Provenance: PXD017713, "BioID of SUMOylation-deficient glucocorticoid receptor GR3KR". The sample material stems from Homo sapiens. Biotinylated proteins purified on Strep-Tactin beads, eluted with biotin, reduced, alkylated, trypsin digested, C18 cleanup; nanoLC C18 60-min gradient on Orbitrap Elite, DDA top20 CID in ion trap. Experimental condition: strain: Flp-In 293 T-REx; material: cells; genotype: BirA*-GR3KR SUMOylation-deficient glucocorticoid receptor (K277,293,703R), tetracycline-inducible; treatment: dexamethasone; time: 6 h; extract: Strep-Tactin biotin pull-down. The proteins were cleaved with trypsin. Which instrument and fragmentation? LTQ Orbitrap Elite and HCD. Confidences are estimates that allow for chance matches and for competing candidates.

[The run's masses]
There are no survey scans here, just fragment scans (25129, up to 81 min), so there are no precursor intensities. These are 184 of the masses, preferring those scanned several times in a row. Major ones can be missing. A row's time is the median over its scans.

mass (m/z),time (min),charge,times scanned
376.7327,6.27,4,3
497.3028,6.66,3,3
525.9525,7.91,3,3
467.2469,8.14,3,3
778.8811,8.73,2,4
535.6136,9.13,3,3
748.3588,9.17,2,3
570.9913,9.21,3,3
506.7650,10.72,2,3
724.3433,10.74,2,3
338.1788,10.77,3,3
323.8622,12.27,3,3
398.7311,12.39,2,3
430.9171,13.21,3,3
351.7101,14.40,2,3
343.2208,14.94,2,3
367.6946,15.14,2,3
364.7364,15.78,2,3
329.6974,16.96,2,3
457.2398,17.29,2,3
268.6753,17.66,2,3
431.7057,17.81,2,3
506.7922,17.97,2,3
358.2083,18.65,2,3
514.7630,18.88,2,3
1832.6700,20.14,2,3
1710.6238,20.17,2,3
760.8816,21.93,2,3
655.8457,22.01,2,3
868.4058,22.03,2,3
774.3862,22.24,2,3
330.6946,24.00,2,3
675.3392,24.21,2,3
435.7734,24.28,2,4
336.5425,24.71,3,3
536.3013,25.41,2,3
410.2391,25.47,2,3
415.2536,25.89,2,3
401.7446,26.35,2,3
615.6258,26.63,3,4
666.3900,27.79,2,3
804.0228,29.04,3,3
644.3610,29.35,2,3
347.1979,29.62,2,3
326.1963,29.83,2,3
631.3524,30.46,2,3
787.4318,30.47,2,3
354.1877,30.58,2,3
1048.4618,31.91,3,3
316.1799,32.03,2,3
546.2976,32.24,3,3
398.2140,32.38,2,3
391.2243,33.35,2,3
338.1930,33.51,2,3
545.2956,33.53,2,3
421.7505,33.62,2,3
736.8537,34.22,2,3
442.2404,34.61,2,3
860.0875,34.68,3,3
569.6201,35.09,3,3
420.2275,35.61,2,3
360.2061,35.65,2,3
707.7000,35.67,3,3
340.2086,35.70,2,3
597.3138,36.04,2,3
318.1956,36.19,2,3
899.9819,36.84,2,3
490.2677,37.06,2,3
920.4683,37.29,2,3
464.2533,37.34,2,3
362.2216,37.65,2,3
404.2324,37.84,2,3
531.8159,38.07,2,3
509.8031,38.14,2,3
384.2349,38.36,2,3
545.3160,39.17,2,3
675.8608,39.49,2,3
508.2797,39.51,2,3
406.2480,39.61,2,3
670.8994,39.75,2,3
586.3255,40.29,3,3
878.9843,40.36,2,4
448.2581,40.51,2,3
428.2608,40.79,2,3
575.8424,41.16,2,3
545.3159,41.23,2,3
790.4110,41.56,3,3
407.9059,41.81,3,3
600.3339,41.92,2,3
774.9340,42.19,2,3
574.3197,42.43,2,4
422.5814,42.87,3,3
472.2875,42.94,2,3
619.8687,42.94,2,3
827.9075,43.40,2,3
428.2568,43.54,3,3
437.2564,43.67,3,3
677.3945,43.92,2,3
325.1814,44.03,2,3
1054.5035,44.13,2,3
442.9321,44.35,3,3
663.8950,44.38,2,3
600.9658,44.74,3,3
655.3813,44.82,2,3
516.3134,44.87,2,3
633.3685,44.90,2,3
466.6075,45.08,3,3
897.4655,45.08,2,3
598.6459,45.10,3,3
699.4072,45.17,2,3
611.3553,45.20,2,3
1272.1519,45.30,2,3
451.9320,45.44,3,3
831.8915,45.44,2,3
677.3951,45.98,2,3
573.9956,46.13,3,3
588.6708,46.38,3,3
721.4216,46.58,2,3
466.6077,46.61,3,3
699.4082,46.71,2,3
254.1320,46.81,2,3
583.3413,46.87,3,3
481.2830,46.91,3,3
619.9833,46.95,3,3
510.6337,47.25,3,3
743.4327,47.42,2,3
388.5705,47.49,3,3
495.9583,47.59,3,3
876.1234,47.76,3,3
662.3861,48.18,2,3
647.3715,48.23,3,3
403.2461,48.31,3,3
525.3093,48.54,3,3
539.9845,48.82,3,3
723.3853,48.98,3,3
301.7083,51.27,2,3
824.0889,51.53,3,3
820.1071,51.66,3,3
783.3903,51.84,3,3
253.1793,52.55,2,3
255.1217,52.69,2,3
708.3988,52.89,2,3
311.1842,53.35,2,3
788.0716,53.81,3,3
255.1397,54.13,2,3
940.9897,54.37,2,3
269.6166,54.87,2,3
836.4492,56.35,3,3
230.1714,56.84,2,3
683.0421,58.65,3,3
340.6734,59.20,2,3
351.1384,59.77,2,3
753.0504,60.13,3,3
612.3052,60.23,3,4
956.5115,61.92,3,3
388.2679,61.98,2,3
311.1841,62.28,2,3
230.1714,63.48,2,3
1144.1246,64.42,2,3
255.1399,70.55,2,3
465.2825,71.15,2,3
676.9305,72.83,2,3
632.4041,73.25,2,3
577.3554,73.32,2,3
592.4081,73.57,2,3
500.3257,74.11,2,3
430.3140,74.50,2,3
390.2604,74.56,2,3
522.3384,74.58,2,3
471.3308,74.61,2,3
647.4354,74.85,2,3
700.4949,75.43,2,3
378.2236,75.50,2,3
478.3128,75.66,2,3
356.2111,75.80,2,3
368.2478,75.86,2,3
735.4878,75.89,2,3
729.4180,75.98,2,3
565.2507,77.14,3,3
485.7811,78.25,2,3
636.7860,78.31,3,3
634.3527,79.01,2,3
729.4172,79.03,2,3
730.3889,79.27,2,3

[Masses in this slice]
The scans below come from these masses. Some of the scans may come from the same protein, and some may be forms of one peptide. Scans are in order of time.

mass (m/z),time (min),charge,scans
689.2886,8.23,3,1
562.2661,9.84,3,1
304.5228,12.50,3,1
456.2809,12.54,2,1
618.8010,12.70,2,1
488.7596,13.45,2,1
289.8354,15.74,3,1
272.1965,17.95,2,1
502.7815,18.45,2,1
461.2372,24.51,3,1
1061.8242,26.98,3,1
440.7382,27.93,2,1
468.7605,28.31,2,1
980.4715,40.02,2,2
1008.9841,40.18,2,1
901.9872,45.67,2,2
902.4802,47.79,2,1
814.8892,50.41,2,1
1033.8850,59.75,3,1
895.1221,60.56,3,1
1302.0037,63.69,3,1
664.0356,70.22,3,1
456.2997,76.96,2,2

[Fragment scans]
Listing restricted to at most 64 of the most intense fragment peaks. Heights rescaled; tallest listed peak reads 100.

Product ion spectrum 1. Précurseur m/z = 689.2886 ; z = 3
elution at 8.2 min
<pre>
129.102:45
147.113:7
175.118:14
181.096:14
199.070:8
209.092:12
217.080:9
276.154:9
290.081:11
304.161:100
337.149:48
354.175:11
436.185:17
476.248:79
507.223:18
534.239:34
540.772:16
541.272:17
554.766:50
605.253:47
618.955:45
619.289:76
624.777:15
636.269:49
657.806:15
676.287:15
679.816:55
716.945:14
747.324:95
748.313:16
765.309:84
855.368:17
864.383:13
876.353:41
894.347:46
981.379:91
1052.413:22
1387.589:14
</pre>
Likeliest peptide: EPQKNESSNASEEEAC(+57.02)EK
P(correct): 0.99
Could also be: none
Fragment annotation:
y1	147.113
y2	276.154
y3	436.185
y4	507.223
y5	636.269
y6	765.309
y7	894.347
y8	981.379
y9	1052.413
y1-H2O	129.102
b2-H2O	209.092
b3-H2O	337.149
b10-H2O++	534.239

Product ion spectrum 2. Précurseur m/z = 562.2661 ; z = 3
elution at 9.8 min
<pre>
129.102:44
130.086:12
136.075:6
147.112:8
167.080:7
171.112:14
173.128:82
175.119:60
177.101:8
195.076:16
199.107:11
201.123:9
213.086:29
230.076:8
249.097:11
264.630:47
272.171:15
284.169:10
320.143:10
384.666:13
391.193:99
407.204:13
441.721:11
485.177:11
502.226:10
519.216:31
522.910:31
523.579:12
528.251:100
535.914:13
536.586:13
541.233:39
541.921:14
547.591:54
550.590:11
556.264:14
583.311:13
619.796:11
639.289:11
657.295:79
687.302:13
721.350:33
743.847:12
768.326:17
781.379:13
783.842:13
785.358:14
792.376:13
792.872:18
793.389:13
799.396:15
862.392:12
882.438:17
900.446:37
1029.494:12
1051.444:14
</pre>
Likeliest peptide: TPLRDESTQEHSER
P(correct): 0.99
Could also be: none
Fragment annotation:
y1	175.119
y3	391.193
y4	528.251
y4++	264.630
y5	657.295
y6	785.358
y11++	687.302
y12++	743.847
y13++	792.376
b2	199.107
b5	583.311
b7	799.396
b8	900.446
y5-H2O	639.289
y5-H2O++	320.143
y6-NH3	768.326
y6-NH3++	384.666
b7-H2O	781.379
b8-H2O	882.438
b8-H2O++	441.721
a2	171.112
parent-H2O+++	556.264
y13++ isotope	792.872

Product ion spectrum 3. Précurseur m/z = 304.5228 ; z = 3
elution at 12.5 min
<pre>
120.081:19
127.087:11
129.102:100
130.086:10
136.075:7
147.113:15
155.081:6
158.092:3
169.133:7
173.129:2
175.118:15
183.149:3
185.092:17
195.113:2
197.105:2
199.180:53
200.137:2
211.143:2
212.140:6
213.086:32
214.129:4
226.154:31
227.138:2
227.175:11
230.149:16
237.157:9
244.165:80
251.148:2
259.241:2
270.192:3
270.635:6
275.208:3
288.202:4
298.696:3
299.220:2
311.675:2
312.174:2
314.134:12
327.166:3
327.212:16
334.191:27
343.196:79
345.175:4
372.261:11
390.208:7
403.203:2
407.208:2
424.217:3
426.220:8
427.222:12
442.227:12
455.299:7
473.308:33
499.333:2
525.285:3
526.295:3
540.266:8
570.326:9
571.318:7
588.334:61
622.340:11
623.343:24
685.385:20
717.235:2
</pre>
Likeliest peptide: LLPAQIEK
P(correct): 0.75
Could also be: none
Fragment annotation:
y1	147.113
y5	588.334
y6	685.385
y6++	343.196
b2	227.175
y1-H2O	129.102
y1-NH3	130.086
y5-H2O	570.326
y6-H2O++	334.191
a2	199.180
internal AQIE	442.227

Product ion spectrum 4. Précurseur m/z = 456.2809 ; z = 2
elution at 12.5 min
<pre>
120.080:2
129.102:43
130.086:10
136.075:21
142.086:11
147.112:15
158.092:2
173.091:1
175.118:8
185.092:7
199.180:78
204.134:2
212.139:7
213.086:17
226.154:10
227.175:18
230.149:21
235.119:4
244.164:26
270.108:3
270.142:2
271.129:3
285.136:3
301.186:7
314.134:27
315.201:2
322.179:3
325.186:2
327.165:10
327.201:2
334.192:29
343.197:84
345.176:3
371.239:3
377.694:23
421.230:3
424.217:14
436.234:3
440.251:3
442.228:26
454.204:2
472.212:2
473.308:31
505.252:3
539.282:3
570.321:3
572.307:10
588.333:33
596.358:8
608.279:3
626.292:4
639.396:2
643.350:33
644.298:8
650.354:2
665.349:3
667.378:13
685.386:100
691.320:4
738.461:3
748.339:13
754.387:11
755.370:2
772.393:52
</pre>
Likeliest peptide: LLPAQIEK
P(correct): 0.70
Could also be: none
Fragment annotation:
y1	147.112
y5	588.333
y6	685.386
y6++	343.197
b2	227.175
y1-H2O	129.102
y1-NH3	130.086
y5-H2O	570.321
y6-H2O	667.378
y6-H2O++	334.192
a2	199.180
internal AQIE	442.228
internal PAQIE	539.282

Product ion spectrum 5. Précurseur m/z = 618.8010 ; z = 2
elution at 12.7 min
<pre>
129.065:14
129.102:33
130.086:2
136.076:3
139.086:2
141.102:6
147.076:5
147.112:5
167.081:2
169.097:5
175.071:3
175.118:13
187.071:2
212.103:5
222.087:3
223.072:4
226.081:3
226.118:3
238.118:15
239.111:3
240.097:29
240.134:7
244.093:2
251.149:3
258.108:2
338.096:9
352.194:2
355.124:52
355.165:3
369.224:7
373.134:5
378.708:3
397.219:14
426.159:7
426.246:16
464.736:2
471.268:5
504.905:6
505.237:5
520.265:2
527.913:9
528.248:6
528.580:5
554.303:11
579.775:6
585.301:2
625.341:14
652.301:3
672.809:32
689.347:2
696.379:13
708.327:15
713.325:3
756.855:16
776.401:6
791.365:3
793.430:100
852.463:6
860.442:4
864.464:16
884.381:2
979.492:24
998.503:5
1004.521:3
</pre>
Likeliest peptide: EQDAPAAQGPPR
P(correct): 0.99
Could also be: none
Fragment annotation:
y1	175.118
y3	369.224
y4	426.246
y5	554.303
y6	625.341
y7	696.379
y8	793.430
y8++	397.219
y9	864.464
y10	979.492
b2	258.108
b3	373.134
y3-NH3	352.194
y8-NH3	776.401
b2-H2O	240.097
b3-H2O	355.124
b4-H2O	426.159
internal AP-CO	141.102
internal AP	169.097
internal DA	187.071
internal APA	240.134
internal QD	244.093

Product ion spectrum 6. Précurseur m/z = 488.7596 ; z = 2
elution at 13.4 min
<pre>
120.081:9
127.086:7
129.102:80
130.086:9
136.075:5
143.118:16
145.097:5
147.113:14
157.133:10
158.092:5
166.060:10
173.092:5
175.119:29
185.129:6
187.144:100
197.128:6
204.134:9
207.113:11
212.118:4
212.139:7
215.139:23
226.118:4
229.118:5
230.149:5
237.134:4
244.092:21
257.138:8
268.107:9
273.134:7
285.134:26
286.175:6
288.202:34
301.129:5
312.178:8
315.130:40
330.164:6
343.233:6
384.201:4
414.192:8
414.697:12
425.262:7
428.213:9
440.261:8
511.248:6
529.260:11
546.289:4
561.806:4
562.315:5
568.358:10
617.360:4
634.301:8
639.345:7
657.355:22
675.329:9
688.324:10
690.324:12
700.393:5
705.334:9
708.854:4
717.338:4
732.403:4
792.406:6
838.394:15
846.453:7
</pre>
Likeliest peptide: KATEEELR at M+1
P(correct): 0.75
Could also be: none
Fragment annotation:
y1	175.119
y2	288.202
y4	546.289
y5	675.329
y1-NH3	158.092
y4-NH3	529.260

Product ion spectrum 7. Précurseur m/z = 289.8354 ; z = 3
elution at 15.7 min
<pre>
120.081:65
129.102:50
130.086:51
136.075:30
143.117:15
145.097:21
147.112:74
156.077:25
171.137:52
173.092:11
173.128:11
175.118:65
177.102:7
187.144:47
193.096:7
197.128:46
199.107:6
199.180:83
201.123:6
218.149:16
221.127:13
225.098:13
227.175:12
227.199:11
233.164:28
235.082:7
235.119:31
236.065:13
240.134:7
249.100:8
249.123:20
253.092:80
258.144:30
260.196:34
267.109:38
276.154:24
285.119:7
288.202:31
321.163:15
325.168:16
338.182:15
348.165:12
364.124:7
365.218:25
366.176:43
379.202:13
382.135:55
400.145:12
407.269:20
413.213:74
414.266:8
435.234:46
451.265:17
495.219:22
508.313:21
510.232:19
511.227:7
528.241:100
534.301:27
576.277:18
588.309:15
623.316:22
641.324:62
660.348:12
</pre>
Likeliest peptide: ILLDHEK
P(correct): 0.99
Could also be: none
Fragment annotation:
y1	147.112
y2	276.154
y3	413.213
y4	528.241
y5	641.324
y5++	321.163
b2	227.175
y1-H2O	129.102
y1-NH3	130.086
y2-H2O	258.144
y4-H2O	510.232
y5-H2O	623.316
a2	199.180
internal DHE-H2O	364.124
internal LDH	366.176
internal DHE	382.135
internal LDHE	495.219

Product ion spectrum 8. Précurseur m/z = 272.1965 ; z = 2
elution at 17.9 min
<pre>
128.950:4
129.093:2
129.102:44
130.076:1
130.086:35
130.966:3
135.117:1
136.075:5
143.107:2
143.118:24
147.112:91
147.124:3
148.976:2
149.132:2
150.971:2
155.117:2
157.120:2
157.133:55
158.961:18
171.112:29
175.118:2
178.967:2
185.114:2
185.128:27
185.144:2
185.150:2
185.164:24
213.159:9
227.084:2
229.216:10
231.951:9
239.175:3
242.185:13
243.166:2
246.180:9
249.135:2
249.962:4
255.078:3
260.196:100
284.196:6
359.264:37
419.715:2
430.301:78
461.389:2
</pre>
Likeliest peptide: no confident match

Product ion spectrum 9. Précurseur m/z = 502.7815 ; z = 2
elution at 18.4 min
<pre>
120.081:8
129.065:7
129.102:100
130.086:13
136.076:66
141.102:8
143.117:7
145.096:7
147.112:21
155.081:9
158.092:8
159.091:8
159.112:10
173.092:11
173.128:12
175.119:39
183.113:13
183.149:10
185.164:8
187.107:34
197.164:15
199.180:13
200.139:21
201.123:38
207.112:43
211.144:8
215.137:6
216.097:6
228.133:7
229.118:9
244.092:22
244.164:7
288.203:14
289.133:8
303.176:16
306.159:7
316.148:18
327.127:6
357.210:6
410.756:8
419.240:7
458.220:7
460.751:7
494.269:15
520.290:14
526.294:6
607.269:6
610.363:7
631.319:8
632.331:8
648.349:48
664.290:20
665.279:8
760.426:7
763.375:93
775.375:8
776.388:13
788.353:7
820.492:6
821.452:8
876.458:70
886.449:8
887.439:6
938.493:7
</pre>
Likeliest peptide: KLDQTIMR
P(correct): 0.99
Could also be: none
Fragment annotation:
y1	175.119
y2	306.159
y3	419.240
y4	520.290
y5	648.349
y6	763.375
y7	876.458
b3	357.210
y1-NH3	158.092
y2-NH3	289.133
y5-NH3	631.319
parent-NH3++	494.269
internal LDQT	458.220

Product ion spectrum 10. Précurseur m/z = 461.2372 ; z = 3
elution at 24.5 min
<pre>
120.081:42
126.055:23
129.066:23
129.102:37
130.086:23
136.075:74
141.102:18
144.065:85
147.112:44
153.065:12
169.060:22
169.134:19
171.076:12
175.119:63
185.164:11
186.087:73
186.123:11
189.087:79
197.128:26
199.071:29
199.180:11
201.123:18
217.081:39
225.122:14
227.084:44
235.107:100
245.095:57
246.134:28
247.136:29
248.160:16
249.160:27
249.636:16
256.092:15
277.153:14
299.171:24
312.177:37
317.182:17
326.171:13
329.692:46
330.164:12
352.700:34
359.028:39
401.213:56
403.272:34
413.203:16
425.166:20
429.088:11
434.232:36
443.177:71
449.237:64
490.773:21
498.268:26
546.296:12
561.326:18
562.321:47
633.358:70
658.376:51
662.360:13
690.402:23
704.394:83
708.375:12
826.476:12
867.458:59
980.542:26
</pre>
Likeliest peptide: DTGQLYAALHHR
P(correct): 0.99
Could also be: none
Fragment annotation:
y1	175.119
y2	312.177
y3	449.237
y3++	225.122
y4	562.321
y5	633.358
y5++	317.182
y6	704.394
y6++	352.700
y7	867.458
y7++	434.232
y8	980.542
y8++	490.773
b2	217.081
b2-H2O	199.071
b3-H2O	256.092
a2	189.087
internal GQL	299.171
Imm-Y	136.075

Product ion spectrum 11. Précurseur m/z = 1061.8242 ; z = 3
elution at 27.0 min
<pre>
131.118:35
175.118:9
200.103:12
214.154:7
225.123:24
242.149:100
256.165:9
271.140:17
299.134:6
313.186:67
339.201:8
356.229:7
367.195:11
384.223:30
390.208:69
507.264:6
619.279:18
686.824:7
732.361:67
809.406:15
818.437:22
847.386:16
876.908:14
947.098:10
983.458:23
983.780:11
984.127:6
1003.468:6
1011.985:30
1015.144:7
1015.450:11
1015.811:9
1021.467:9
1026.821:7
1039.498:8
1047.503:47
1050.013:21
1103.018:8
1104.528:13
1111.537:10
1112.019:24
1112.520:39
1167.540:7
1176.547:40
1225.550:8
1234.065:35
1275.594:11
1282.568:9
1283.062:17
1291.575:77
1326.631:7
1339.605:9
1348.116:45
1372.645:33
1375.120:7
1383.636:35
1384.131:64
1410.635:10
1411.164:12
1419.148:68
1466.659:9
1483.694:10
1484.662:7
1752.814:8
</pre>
Likeliest peptide: LQAALDDEE(+57.02)AGGRPAMEPGNGSLDLGGDSAGR
P(correct): 0.05
Could also be: LQAALDDE(+57.02)EAGGRPAMEPGNGSLDLGGDSAGR (confidence 0.05); LQAALDD(+57.02)EEAGGRPAMEPGNGSLDLGGDSAGR (confidence 0.05); LQAALD(+57.02)DEEAGGRPAMEPGNGSLDLGGDSAGR (confidence 0.05)
Positional isomers that this scan does not fully resolve.
Fragment annotation, assuming the first:
y1	175.118
y4	390.208
y7	619.279
y8	732.361
y9	847.386
y11	1047.503
y12	1104.528
y14	1275.594
y15	1372.645
y15++	686.824
b2	242.149
b3	313.186
b4	384.223
b13	1383.636
b19++	983.458
y16-NH3	1484.662
b2-NH3	225.123
b4-NH3	367.195
a2	214.154
a4	356.229
internal QA	200.103
internal AAL	256.165
internal QAA	271.140

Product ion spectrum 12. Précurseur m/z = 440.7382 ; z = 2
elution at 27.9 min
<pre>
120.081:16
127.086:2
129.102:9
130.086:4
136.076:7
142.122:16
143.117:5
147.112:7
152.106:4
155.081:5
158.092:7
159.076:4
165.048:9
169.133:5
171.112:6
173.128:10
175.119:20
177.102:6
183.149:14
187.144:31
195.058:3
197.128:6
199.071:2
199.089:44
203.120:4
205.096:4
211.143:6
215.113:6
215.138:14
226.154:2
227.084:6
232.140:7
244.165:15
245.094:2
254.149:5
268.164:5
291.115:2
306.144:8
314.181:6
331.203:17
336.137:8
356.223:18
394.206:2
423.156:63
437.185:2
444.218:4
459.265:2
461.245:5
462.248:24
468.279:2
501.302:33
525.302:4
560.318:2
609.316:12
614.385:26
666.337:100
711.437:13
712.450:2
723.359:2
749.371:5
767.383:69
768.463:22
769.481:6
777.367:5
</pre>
Likeliest peptide: ITGFMVGR
P(correct): 0.99
Could also be: none
Fragment annotation:
y1	175.119
y2	232.140
y4	462.248
y5	609.316
y6	666.337
y7	767.383
b2	215.138
y1-NH3	158.092
y2-NH3	215.113
y3-NH3	314.181
y7-H2O	749.371
b2-H2O	197.128
b3-H2O	254.149
a2	187.144
a3	244.165
internal TG	159.076
internal GF-CO	177.102
internal GF	205.096
internal TGF	306.144
internal GFM	336.137
internal TGFM	437.185
Imm-F	120.081

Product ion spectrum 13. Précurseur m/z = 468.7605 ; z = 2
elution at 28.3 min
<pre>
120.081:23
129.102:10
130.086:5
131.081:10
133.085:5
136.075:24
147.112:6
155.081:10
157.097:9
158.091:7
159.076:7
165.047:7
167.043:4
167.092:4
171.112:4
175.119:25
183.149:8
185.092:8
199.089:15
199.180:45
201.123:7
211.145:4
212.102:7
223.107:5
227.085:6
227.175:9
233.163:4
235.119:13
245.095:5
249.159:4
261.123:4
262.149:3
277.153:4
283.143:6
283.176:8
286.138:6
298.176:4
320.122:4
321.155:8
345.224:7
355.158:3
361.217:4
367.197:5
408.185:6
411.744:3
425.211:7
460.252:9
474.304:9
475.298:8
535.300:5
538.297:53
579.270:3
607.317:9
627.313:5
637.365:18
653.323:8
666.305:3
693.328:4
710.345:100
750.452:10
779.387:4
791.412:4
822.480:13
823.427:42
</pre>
Likeliest peptide: ILGDLSYR
P(correct): 0.99
Could also be: none
Fragment annotation:
y1	175.119
y3	425.211
y4	538.297
y5	653.323
y6	710.345
y7	823.427
b2	227.175
y1-NH3	158.091
y2-NH3	321.155
y3-NH3	408.185
a2	199.180
internal LG	171.112
internal LS	201.123
internal LGD	286.138
Imm-Y	136.075

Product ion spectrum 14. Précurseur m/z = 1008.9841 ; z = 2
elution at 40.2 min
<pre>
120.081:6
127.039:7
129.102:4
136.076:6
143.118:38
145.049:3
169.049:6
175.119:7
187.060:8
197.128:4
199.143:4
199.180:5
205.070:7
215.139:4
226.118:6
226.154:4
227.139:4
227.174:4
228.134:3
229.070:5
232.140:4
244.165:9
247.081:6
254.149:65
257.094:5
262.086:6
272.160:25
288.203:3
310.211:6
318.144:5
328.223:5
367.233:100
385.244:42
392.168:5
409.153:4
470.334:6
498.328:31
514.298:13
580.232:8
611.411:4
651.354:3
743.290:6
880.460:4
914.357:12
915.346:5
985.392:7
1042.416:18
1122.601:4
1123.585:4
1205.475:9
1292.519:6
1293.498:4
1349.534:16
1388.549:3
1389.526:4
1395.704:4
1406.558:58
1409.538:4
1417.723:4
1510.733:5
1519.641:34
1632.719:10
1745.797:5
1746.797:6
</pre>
Likeliest peptide: (+57.02)-ITLIIGGSYGAGNYGMC(+57.02)GR
P(correct): 0.70
Could also be: none
Fragment annotation:
y1	175.119
y2	232.140
y3	392.168
y5	580.232
y6	743.290
y8	914.357
y9	985.392
y10	1042.416
y11	1205.475
y12	1292.519
y13	1349.534
y14	1406.558
y15	1519.641
y16	1632.719
y17	1745.797
b2	272.160
b3	385.244
b4	498.328
b5	611.411
y14-H2O	1388.549
y14-NH3	1389.526
b2-H2O	254.149
b3-H2O	367.233
a1	143.118
a2	244.165
a4	470.334
internal TL-H2O	197.128
internal LI-CO	199.180
internal TL	215.139
internal LI	227.174
internal IGG	228.134
internal TLI-H2O	310.211
internal TLI	328.223
Imm-Y	136.076
y17 isotope	1746.797

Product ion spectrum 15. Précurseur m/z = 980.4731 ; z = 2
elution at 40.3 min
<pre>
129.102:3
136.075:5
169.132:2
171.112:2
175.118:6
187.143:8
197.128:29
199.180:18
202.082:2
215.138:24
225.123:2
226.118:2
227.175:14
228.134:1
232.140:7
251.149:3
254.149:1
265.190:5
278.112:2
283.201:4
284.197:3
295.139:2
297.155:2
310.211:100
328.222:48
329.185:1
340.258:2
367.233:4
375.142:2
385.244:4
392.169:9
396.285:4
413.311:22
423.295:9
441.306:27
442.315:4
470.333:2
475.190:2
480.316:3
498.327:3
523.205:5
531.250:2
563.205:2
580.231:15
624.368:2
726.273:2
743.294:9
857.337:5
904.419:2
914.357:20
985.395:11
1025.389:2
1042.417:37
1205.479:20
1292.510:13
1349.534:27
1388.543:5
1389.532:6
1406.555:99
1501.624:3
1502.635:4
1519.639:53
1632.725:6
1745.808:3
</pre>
Likeliest peptide: ITLIIGGSYGAGNYGMC(+57.02)GR
P(correct): 0.99
Could also be: none
Fragment annotation:
y1	175.118
y2	232.140
y3	392.169
y4	523.205
y5	580.231
y6	743.294
y7	857.337
y8	914.357
y9	985.395
y10	1042.417
y11	1205.479
y12	1292.510
y13	1349.534
y14	1406.555
y15	1519.639
y16	1632.725
y17	1745.808
b2	215.138
b3	328.222
b4	441.306
y3-NH3	375.142
y5-NH3	563.205
y6-NH3	726.273
y10-NH3	1025.389
y14-H2O	1388.543
y14-NH3	1389.532
y15-H2O	1501.624
b2-H2O	197.128
b3-H2O	310.211
b4-H2O	423.295
a2	187.143
a4	413.311
internal IG	171.112
internal LI-CO	199.180
internal GGS	202.082
internal LI	227.175
internal IGG	228.134
internal NY	278.112
internal IIG	284.197
internal LII	340.258
Imm-Y	136.075
y15-H2O isotope	1502.635

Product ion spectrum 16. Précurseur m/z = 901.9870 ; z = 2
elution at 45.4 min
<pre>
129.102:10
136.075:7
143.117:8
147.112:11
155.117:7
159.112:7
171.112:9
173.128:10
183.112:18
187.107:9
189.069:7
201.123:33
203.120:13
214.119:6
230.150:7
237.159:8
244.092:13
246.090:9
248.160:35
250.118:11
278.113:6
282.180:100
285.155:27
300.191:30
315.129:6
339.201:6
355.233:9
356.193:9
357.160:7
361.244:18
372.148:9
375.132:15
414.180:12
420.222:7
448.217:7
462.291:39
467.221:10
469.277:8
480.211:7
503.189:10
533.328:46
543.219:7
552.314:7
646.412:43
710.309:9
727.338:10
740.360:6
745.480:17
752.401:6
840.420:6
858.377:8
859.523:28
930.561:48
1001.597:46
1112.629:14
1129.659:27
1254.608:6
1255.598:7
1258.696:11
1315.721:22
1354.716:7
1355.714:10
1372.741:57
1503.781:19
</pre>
Likeliest peptide: ISVMGGEQAANVLATITK
P(correct): 0.99
Could also be: none
Fragment annotation:
y1	147.112
y2	248.160
y3	361.244
y4	462.291
y5	533.328
y6	646.412
y7	745.480
y8	859.523
y9	930.561
y10	1001.597
y11	1129.659
y12	1258.696
y13	1315.721
y14	1372.741
y15	1503.781
y15++	752.401
b2	201.123
b3	300.191
y1-H2O	129.102
y2-H2O	230.150
y11-NH3	1112.629
y14-NH3	1355.714
b2-H2O	183.112
b3-H2O	282.180
a2	173.128
internal SV-CO	159.112
internal SV	187.107
internal MG	189.069
internal NV	214.119
internal GGE	244.092
internal MGG	246.090
internal GEQ	315.129
internal AANV	356.193
internal GGEQ	372.148
internal MGGE	375.132
Likely co-fragmented peptide: AVNYVGAGTVEFIMDSK/2 at m/z 900.95, with b2 171.112, b3 285.155, b4 448.217, y4 480.211, y6 740.360, y12 1254.608

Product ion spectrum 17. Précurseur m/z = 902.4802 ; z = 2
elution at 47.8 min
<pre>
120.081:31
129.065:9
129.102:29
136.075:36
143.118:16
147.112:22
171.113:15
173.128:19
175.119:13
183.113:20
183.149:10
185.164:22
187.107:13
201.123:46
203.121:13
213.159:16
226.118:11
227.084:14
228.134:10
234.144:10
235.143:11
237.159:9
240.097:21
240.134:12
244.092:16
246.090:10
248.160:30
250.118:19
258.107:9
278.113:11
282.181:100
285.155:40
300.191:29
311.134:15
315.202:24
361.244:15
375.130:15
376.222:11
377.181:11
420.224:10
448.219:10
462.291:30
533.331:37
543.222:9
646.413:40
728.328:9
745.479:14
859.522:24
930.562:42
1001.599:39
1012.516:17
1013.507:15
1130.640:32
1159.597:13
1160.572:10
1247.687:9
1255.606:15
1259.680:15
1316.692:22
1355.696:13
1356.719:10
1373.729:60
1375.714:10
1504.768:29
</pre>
Relative to scan 16, this peptide measures about 0.99 Da heavier. The peaks in common include that scan's y3, y4, y5, y6, y7, y8, y9 and y10. Moved by the same mass: that scan's y11 to 1130.640, y12 to 1259.680, y13 to 1316.692, y14 to 1373.729, y15 to 1504.768.
Likeliest peptide: ISVMGGEQ(+0.98)AANVLATITK
P(correct): 0.99
Could also be: none
Fragment annotation:
y1	147.112
y2	248.160
y3	361.244
y4	462.291
y5	533.331
y6	646.413
y7	745.479
y8	859.522
y9	930.562
y10	1001.599
y11	1130.640
y12	1259.680
y13	1316.692
y14	1373.729
y15	1504.768
b2	201.123
b3	300.191
y1-H2O	129.102
b2-H2O	183.113
b3-H2O	282.181
a2	173.128
internal VL-CO	185.164
internal SV	187.107
internal VL	213.159
internal GGE	244.092
internal MGG	246.090
internal ANV	285.155
internal MGGE	375.130

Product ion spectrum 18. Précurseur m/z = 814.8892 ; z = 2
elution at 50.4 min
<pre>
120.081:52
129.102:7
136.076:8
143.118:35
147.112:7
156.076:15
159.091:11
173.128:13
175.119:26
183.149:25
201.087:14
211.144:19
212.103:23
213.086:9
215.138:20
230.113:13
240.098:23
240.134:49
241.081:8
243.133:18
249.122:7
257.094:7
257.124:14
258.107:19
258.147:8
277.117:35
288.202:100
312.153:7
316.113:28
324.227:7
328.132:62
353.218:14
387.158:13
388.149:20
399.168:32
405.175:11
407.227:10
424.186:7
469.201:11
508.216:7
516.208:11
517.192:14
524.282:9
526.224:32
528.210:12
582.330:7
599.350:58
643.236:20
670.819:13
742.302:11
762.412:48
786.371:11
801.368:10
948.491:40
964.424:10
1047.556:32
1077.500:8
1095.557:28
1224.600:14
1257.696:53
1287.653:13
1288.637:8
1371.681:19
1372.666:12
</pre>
Likeliest peptide: QEFEFWYPVDLR
P(correct): 0.99
Could also be: none
Fragment annotation:
y1	175.119
y2	288.202
y5	599.350
y6	762.412
y7	948.491
y8	1095.557
y9	1224.600
y10	1371.681
b2	258.107
b3	405.175
b2-H2O	240.098
b2-NH3	241.081
b3-NH3	388.149
b4-H2O	516.208
b4-NH3	517.192
a2	230.113
internal EF-CO	249.122
internal EF	277.117
internal PVD	312.153
internal FEF	424.186
Imm-F	120.081
Imm-Y	136.076
Imm-W	159.091

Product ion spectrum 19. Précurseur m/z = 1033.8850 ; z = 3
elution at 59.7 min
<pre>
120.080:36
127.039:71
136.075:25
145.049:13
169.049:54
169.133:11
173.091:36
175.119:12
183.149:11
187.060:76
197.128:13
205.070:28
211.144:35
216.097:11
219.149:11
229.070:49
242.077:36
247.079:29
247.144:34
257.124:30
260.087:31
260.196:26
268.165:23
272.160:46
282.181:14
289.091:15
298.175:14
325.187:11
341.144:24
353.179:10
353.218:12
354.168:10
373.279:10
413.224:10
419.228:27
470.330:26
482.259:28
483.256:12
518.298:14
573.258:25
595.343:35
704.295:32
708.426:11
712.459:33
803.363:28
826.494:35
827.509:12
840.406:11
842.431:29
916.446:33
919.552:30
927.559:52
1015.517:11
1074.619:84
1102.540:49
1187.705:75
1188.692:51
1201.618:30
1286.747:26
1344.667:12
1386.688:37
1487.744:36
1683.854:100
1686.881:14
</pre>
Likeliest peptide: unidentified

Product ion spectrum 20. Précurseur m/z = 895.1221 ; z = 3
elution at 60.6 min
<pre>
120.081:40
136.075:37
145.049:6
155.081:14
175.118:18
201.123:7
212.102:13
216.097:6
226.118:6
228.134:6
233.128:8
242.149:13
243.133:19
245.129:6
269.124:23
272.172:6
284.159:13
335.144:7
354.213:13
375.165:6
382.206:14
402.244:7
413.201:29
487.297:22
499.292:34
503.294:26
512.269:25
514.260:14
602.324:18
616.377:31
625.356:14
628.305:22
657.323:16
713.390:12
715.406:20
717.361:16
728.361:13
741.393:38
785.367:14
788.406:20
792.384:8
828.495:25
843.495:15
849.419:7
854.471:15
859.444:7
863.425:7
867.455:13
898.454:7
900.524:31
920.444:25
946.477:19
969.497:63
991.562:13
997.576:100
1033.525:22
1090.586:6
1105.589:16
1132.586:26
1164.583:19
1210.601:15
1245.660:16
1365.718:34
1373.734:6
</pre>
Likeliest peptide: ELIQDADIIFC(+57.02)PYNYLLDAQIR
P(correct): 0.99
Could also be: none
Fragment annotation:
y1	175.118
y4	487.297
y5	602.324
y6	715.406
y7	828.495
y8	991.562
y9	1105.589
y11	1365.718
y19++	1164.583
b2	243.133
b7	785.367
b8	898.454
internal PYN	375.165
Imm-F	120.081
Imm-Y	136.075

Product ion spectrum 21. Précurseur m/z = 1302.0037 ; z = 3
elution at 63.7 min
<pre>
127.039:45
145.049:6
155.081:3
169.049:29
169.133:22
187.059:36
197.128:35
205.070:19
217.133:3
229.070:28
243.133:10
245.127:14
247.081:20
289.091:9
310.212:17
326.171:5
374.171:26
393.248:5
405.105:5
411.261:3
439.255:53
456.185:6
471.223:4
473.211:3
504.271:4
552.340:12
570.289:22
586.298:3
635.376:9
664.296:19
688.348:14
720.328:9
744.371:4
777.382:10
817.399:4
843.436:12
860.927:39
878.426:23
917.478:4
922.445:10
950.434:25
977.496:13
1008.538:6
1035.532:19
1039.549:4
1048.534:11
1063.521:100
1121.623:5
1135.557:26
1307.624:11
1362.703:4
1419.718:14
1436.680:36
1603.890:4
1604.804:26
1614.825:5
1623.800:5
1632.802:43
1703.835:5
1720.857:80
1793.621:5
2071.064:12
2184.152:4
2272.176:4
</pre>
Likeliest peptide: YGIRDDMVLPFEPVPVIEIPGFGNLSAVTIC(+57.02)DELK
P(correct): 0.99
Could also be: none
Fragment annotation:
y4	504.271
y5	664.296
y6	777.382
y7	878.426
y8	977.496
y9	1048.534
y10	1135.557
y12	1362.703
y13	1419.718
y15	1623.800
y16	1720.857
y16++	860.927
y17++	917.478
y21	2272.176
b6	720.328
b8	950.434
b9	1063.521
b11	1307.624
b12	1436.680
b14	1632.802
b18	2071.064
b19	2184.152
y16-NH3	1703.835
b14-H2O	1614.825
a8	922.445
a9	1035.532
a14	1604.804
internal PG	155.081
internal PV-CO	169.133
internal PV	197.128
internal PF-CO	217.133
internal IE	243.133
internal PF	245.127
internal VLP	310.212
internal EPV	326.171
internal PFE	374.171
internal PVPV	393.248
internal C(+57.02)DE	405.105
internal PVIE	439.255
internal PFEP	471.223
internal PGFGN	473.211
internal PVIEI	552.340
internal PFEPV	570.289
internal PGFGNL	586.298
internal PVPVIE	635.376

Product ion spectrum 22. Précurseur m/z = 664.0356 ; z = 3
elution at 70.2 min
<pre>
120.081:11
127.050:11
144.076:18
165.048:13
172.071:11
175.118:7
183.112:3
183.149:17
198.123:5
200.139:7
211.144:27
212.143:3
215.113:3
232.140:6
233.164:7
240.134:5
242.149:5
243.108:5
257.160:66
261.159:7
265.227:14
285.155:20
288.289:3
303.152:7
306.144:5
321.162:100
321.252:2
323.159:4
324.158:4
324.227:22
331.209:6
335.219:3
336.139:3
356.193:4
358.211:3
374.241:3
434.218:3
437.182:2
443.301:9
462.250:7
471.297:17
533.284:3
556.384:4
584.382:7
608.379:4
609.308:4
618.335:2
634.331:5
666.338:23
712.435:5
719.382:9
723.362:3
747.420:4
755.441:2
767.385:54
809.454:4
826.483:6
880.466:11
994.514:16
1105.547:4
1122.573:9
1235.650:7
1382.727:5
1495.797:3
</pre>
Against scan 12, the neutral mass is about 1109.62 Da heavier. Shared peaks include that scan's y1, y2, y4, y5, y6 and y7.
Likeliest peptide: (+57.02)-NIPLLFLQNITGFMVGR
P(correct): 0.85
Could also be: none
Fragment annotation:
y1	175.118
y2	232.140
y3	331.209
y4	462.250
y5	609.308
y6	666.338
y7	767.385
y8	880.466
y9	994.514
y10	1122.573
y11	1235.650
y11++	618.335
y12	1382.727
y13	1495.797
b1	172.071
b2	285.155
b5	608.379
b6	755.441
y2-NH3	215.113
y10-NH3	1105.547
a1	144.076
a2	257.160
internal IP-CO	183.149
internal IP	211.144
internal LF-CO	233.164
internal LQ	242.149
internal QN	243.108
internal LF	261.159
internal TGF	306.144
internal IPL	324.227
internal GFM	336.139
internal LQN	356.193
internal LLF	374.241
internal TGFM	437.182
internal PLLF	471.297
internal PLLFL	584.382
internal PLLFLQ	712.435
Imm-F	120.081

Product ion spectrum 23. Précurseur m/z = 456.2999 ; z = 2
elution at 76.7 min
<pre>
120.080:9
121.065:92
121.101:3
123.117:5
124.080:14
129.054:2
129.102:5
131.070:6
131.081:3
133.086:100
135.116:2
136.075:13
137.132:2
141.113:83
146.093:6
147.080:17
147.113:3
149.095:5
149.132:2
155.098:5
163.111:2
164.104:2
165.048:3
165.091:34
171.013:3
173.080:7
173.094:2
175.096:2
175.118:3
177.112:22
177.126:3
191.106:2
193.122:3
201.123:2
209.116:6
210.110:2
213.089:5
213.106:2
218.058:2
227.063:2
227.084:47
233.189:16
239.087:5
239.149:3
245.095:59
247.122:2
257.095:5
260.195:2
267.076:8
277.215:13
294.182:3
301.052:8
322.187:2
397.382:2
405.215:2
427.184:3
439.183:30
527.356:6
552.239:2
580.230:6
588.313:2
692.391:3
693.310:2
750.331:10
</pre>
Likeliest peptide: not identified

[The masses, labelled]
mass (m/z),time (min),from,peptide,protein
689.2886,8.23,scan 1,EPQKNESSNASEEEAC(+57.02)EK,RANBP3
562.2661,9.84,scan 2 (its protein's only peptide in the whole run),TPLRDESTQEHSER,NRIP1 (rests on one peptide)
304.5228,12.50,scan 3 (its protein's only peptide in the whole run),LLPAQIEK (uncertain),"AK9, if the peptide is right (rests on one peptide)"
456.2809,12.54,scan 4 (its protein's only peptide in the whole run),LLPAQIEK (uncertain),"AK9, if the peptide is right (rests on one peptide)"
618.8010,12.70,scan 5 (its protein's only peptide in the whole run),EQDAPAAQGPPR,ZNF516 (rests on one peptide)
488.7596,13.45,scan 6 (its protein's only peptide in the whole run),KATEEELR at M+1 (uncertain),"AK9, if the peptide is right (rests on one peptide)"
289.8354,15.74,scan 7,ILLDHEK,RARS1
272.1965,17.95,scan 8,unknown,-
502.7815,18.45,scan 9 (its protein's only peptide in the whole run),KLDQTIMR,SMARCD1 (or a close relative) (rests on one peptide)
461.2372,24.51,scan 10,DTGQLYAALHHR,RANBP3
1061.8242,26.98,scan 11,LQAALDDEE(+57.02)AGGRPAMEPGNGSLDLGGDSAGR (only a guess),"HNRNPU, if the peptide is right"
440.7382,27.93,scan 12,ITGFMVGR,MCCC2
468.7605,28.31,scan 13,ILGDLSYR,MED17
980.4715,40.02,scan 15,ITLIIGGSYGAGNYGMC(+57.02)GR,MCCC2
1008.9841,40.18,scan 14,(+57.02)-ITLIIGGSYGAGNYGMC(+57.02)GR (uncertain),"MCCC2, if the peptide is right"
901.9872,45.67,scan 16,ISVMGGEQAANVLATITK,MCCC2
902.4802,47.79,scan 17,ISVMGGEQ(+0.98)AANVLATITK,MCCC2
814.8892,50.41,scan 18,QEFEFWYPVDLR,LARS1
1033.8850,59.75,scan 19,unknown,-
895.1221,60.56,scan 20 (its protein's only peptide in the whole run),ELIQDADIIFC(+57.02)PYNYLLDAQIR,BRIP1 (rests on one peptide)
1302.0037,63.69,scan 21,YGIRDDMVLPFEPVPVIEIPGFGNLSAVTIC(+57.02)DELK,LARS1
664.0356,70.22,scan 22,(+57.02)-NIPLLFLQNITGFMVGR,MCCC2
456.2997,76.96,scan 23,unknown,-

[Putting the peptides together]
- Scans 1 and 10: 2 peptides of Ran-binding protein 3 (RANBP3, Q9H6Z4). These scans cover residues 234-251 and 496-507 of its 567 residues.
- Scans 12, 15, 16, 17 and 22: 4 peptides of Methylcrotonoyl-CoA carboxylase beta chain, mitochondrial (MCCC2, Q9HCC0). These scans cover residues 395-411, 437-455 and 470-487 of its 563 residues. Scan 14 may belong here too.
- Scans 18 and 21: 2 peptides of Leucine--tRNA ligase, cytoplasmic (LARS1, Q9P2J5). These scans cover residues 416-450 and 660-671 of its 1176 residues.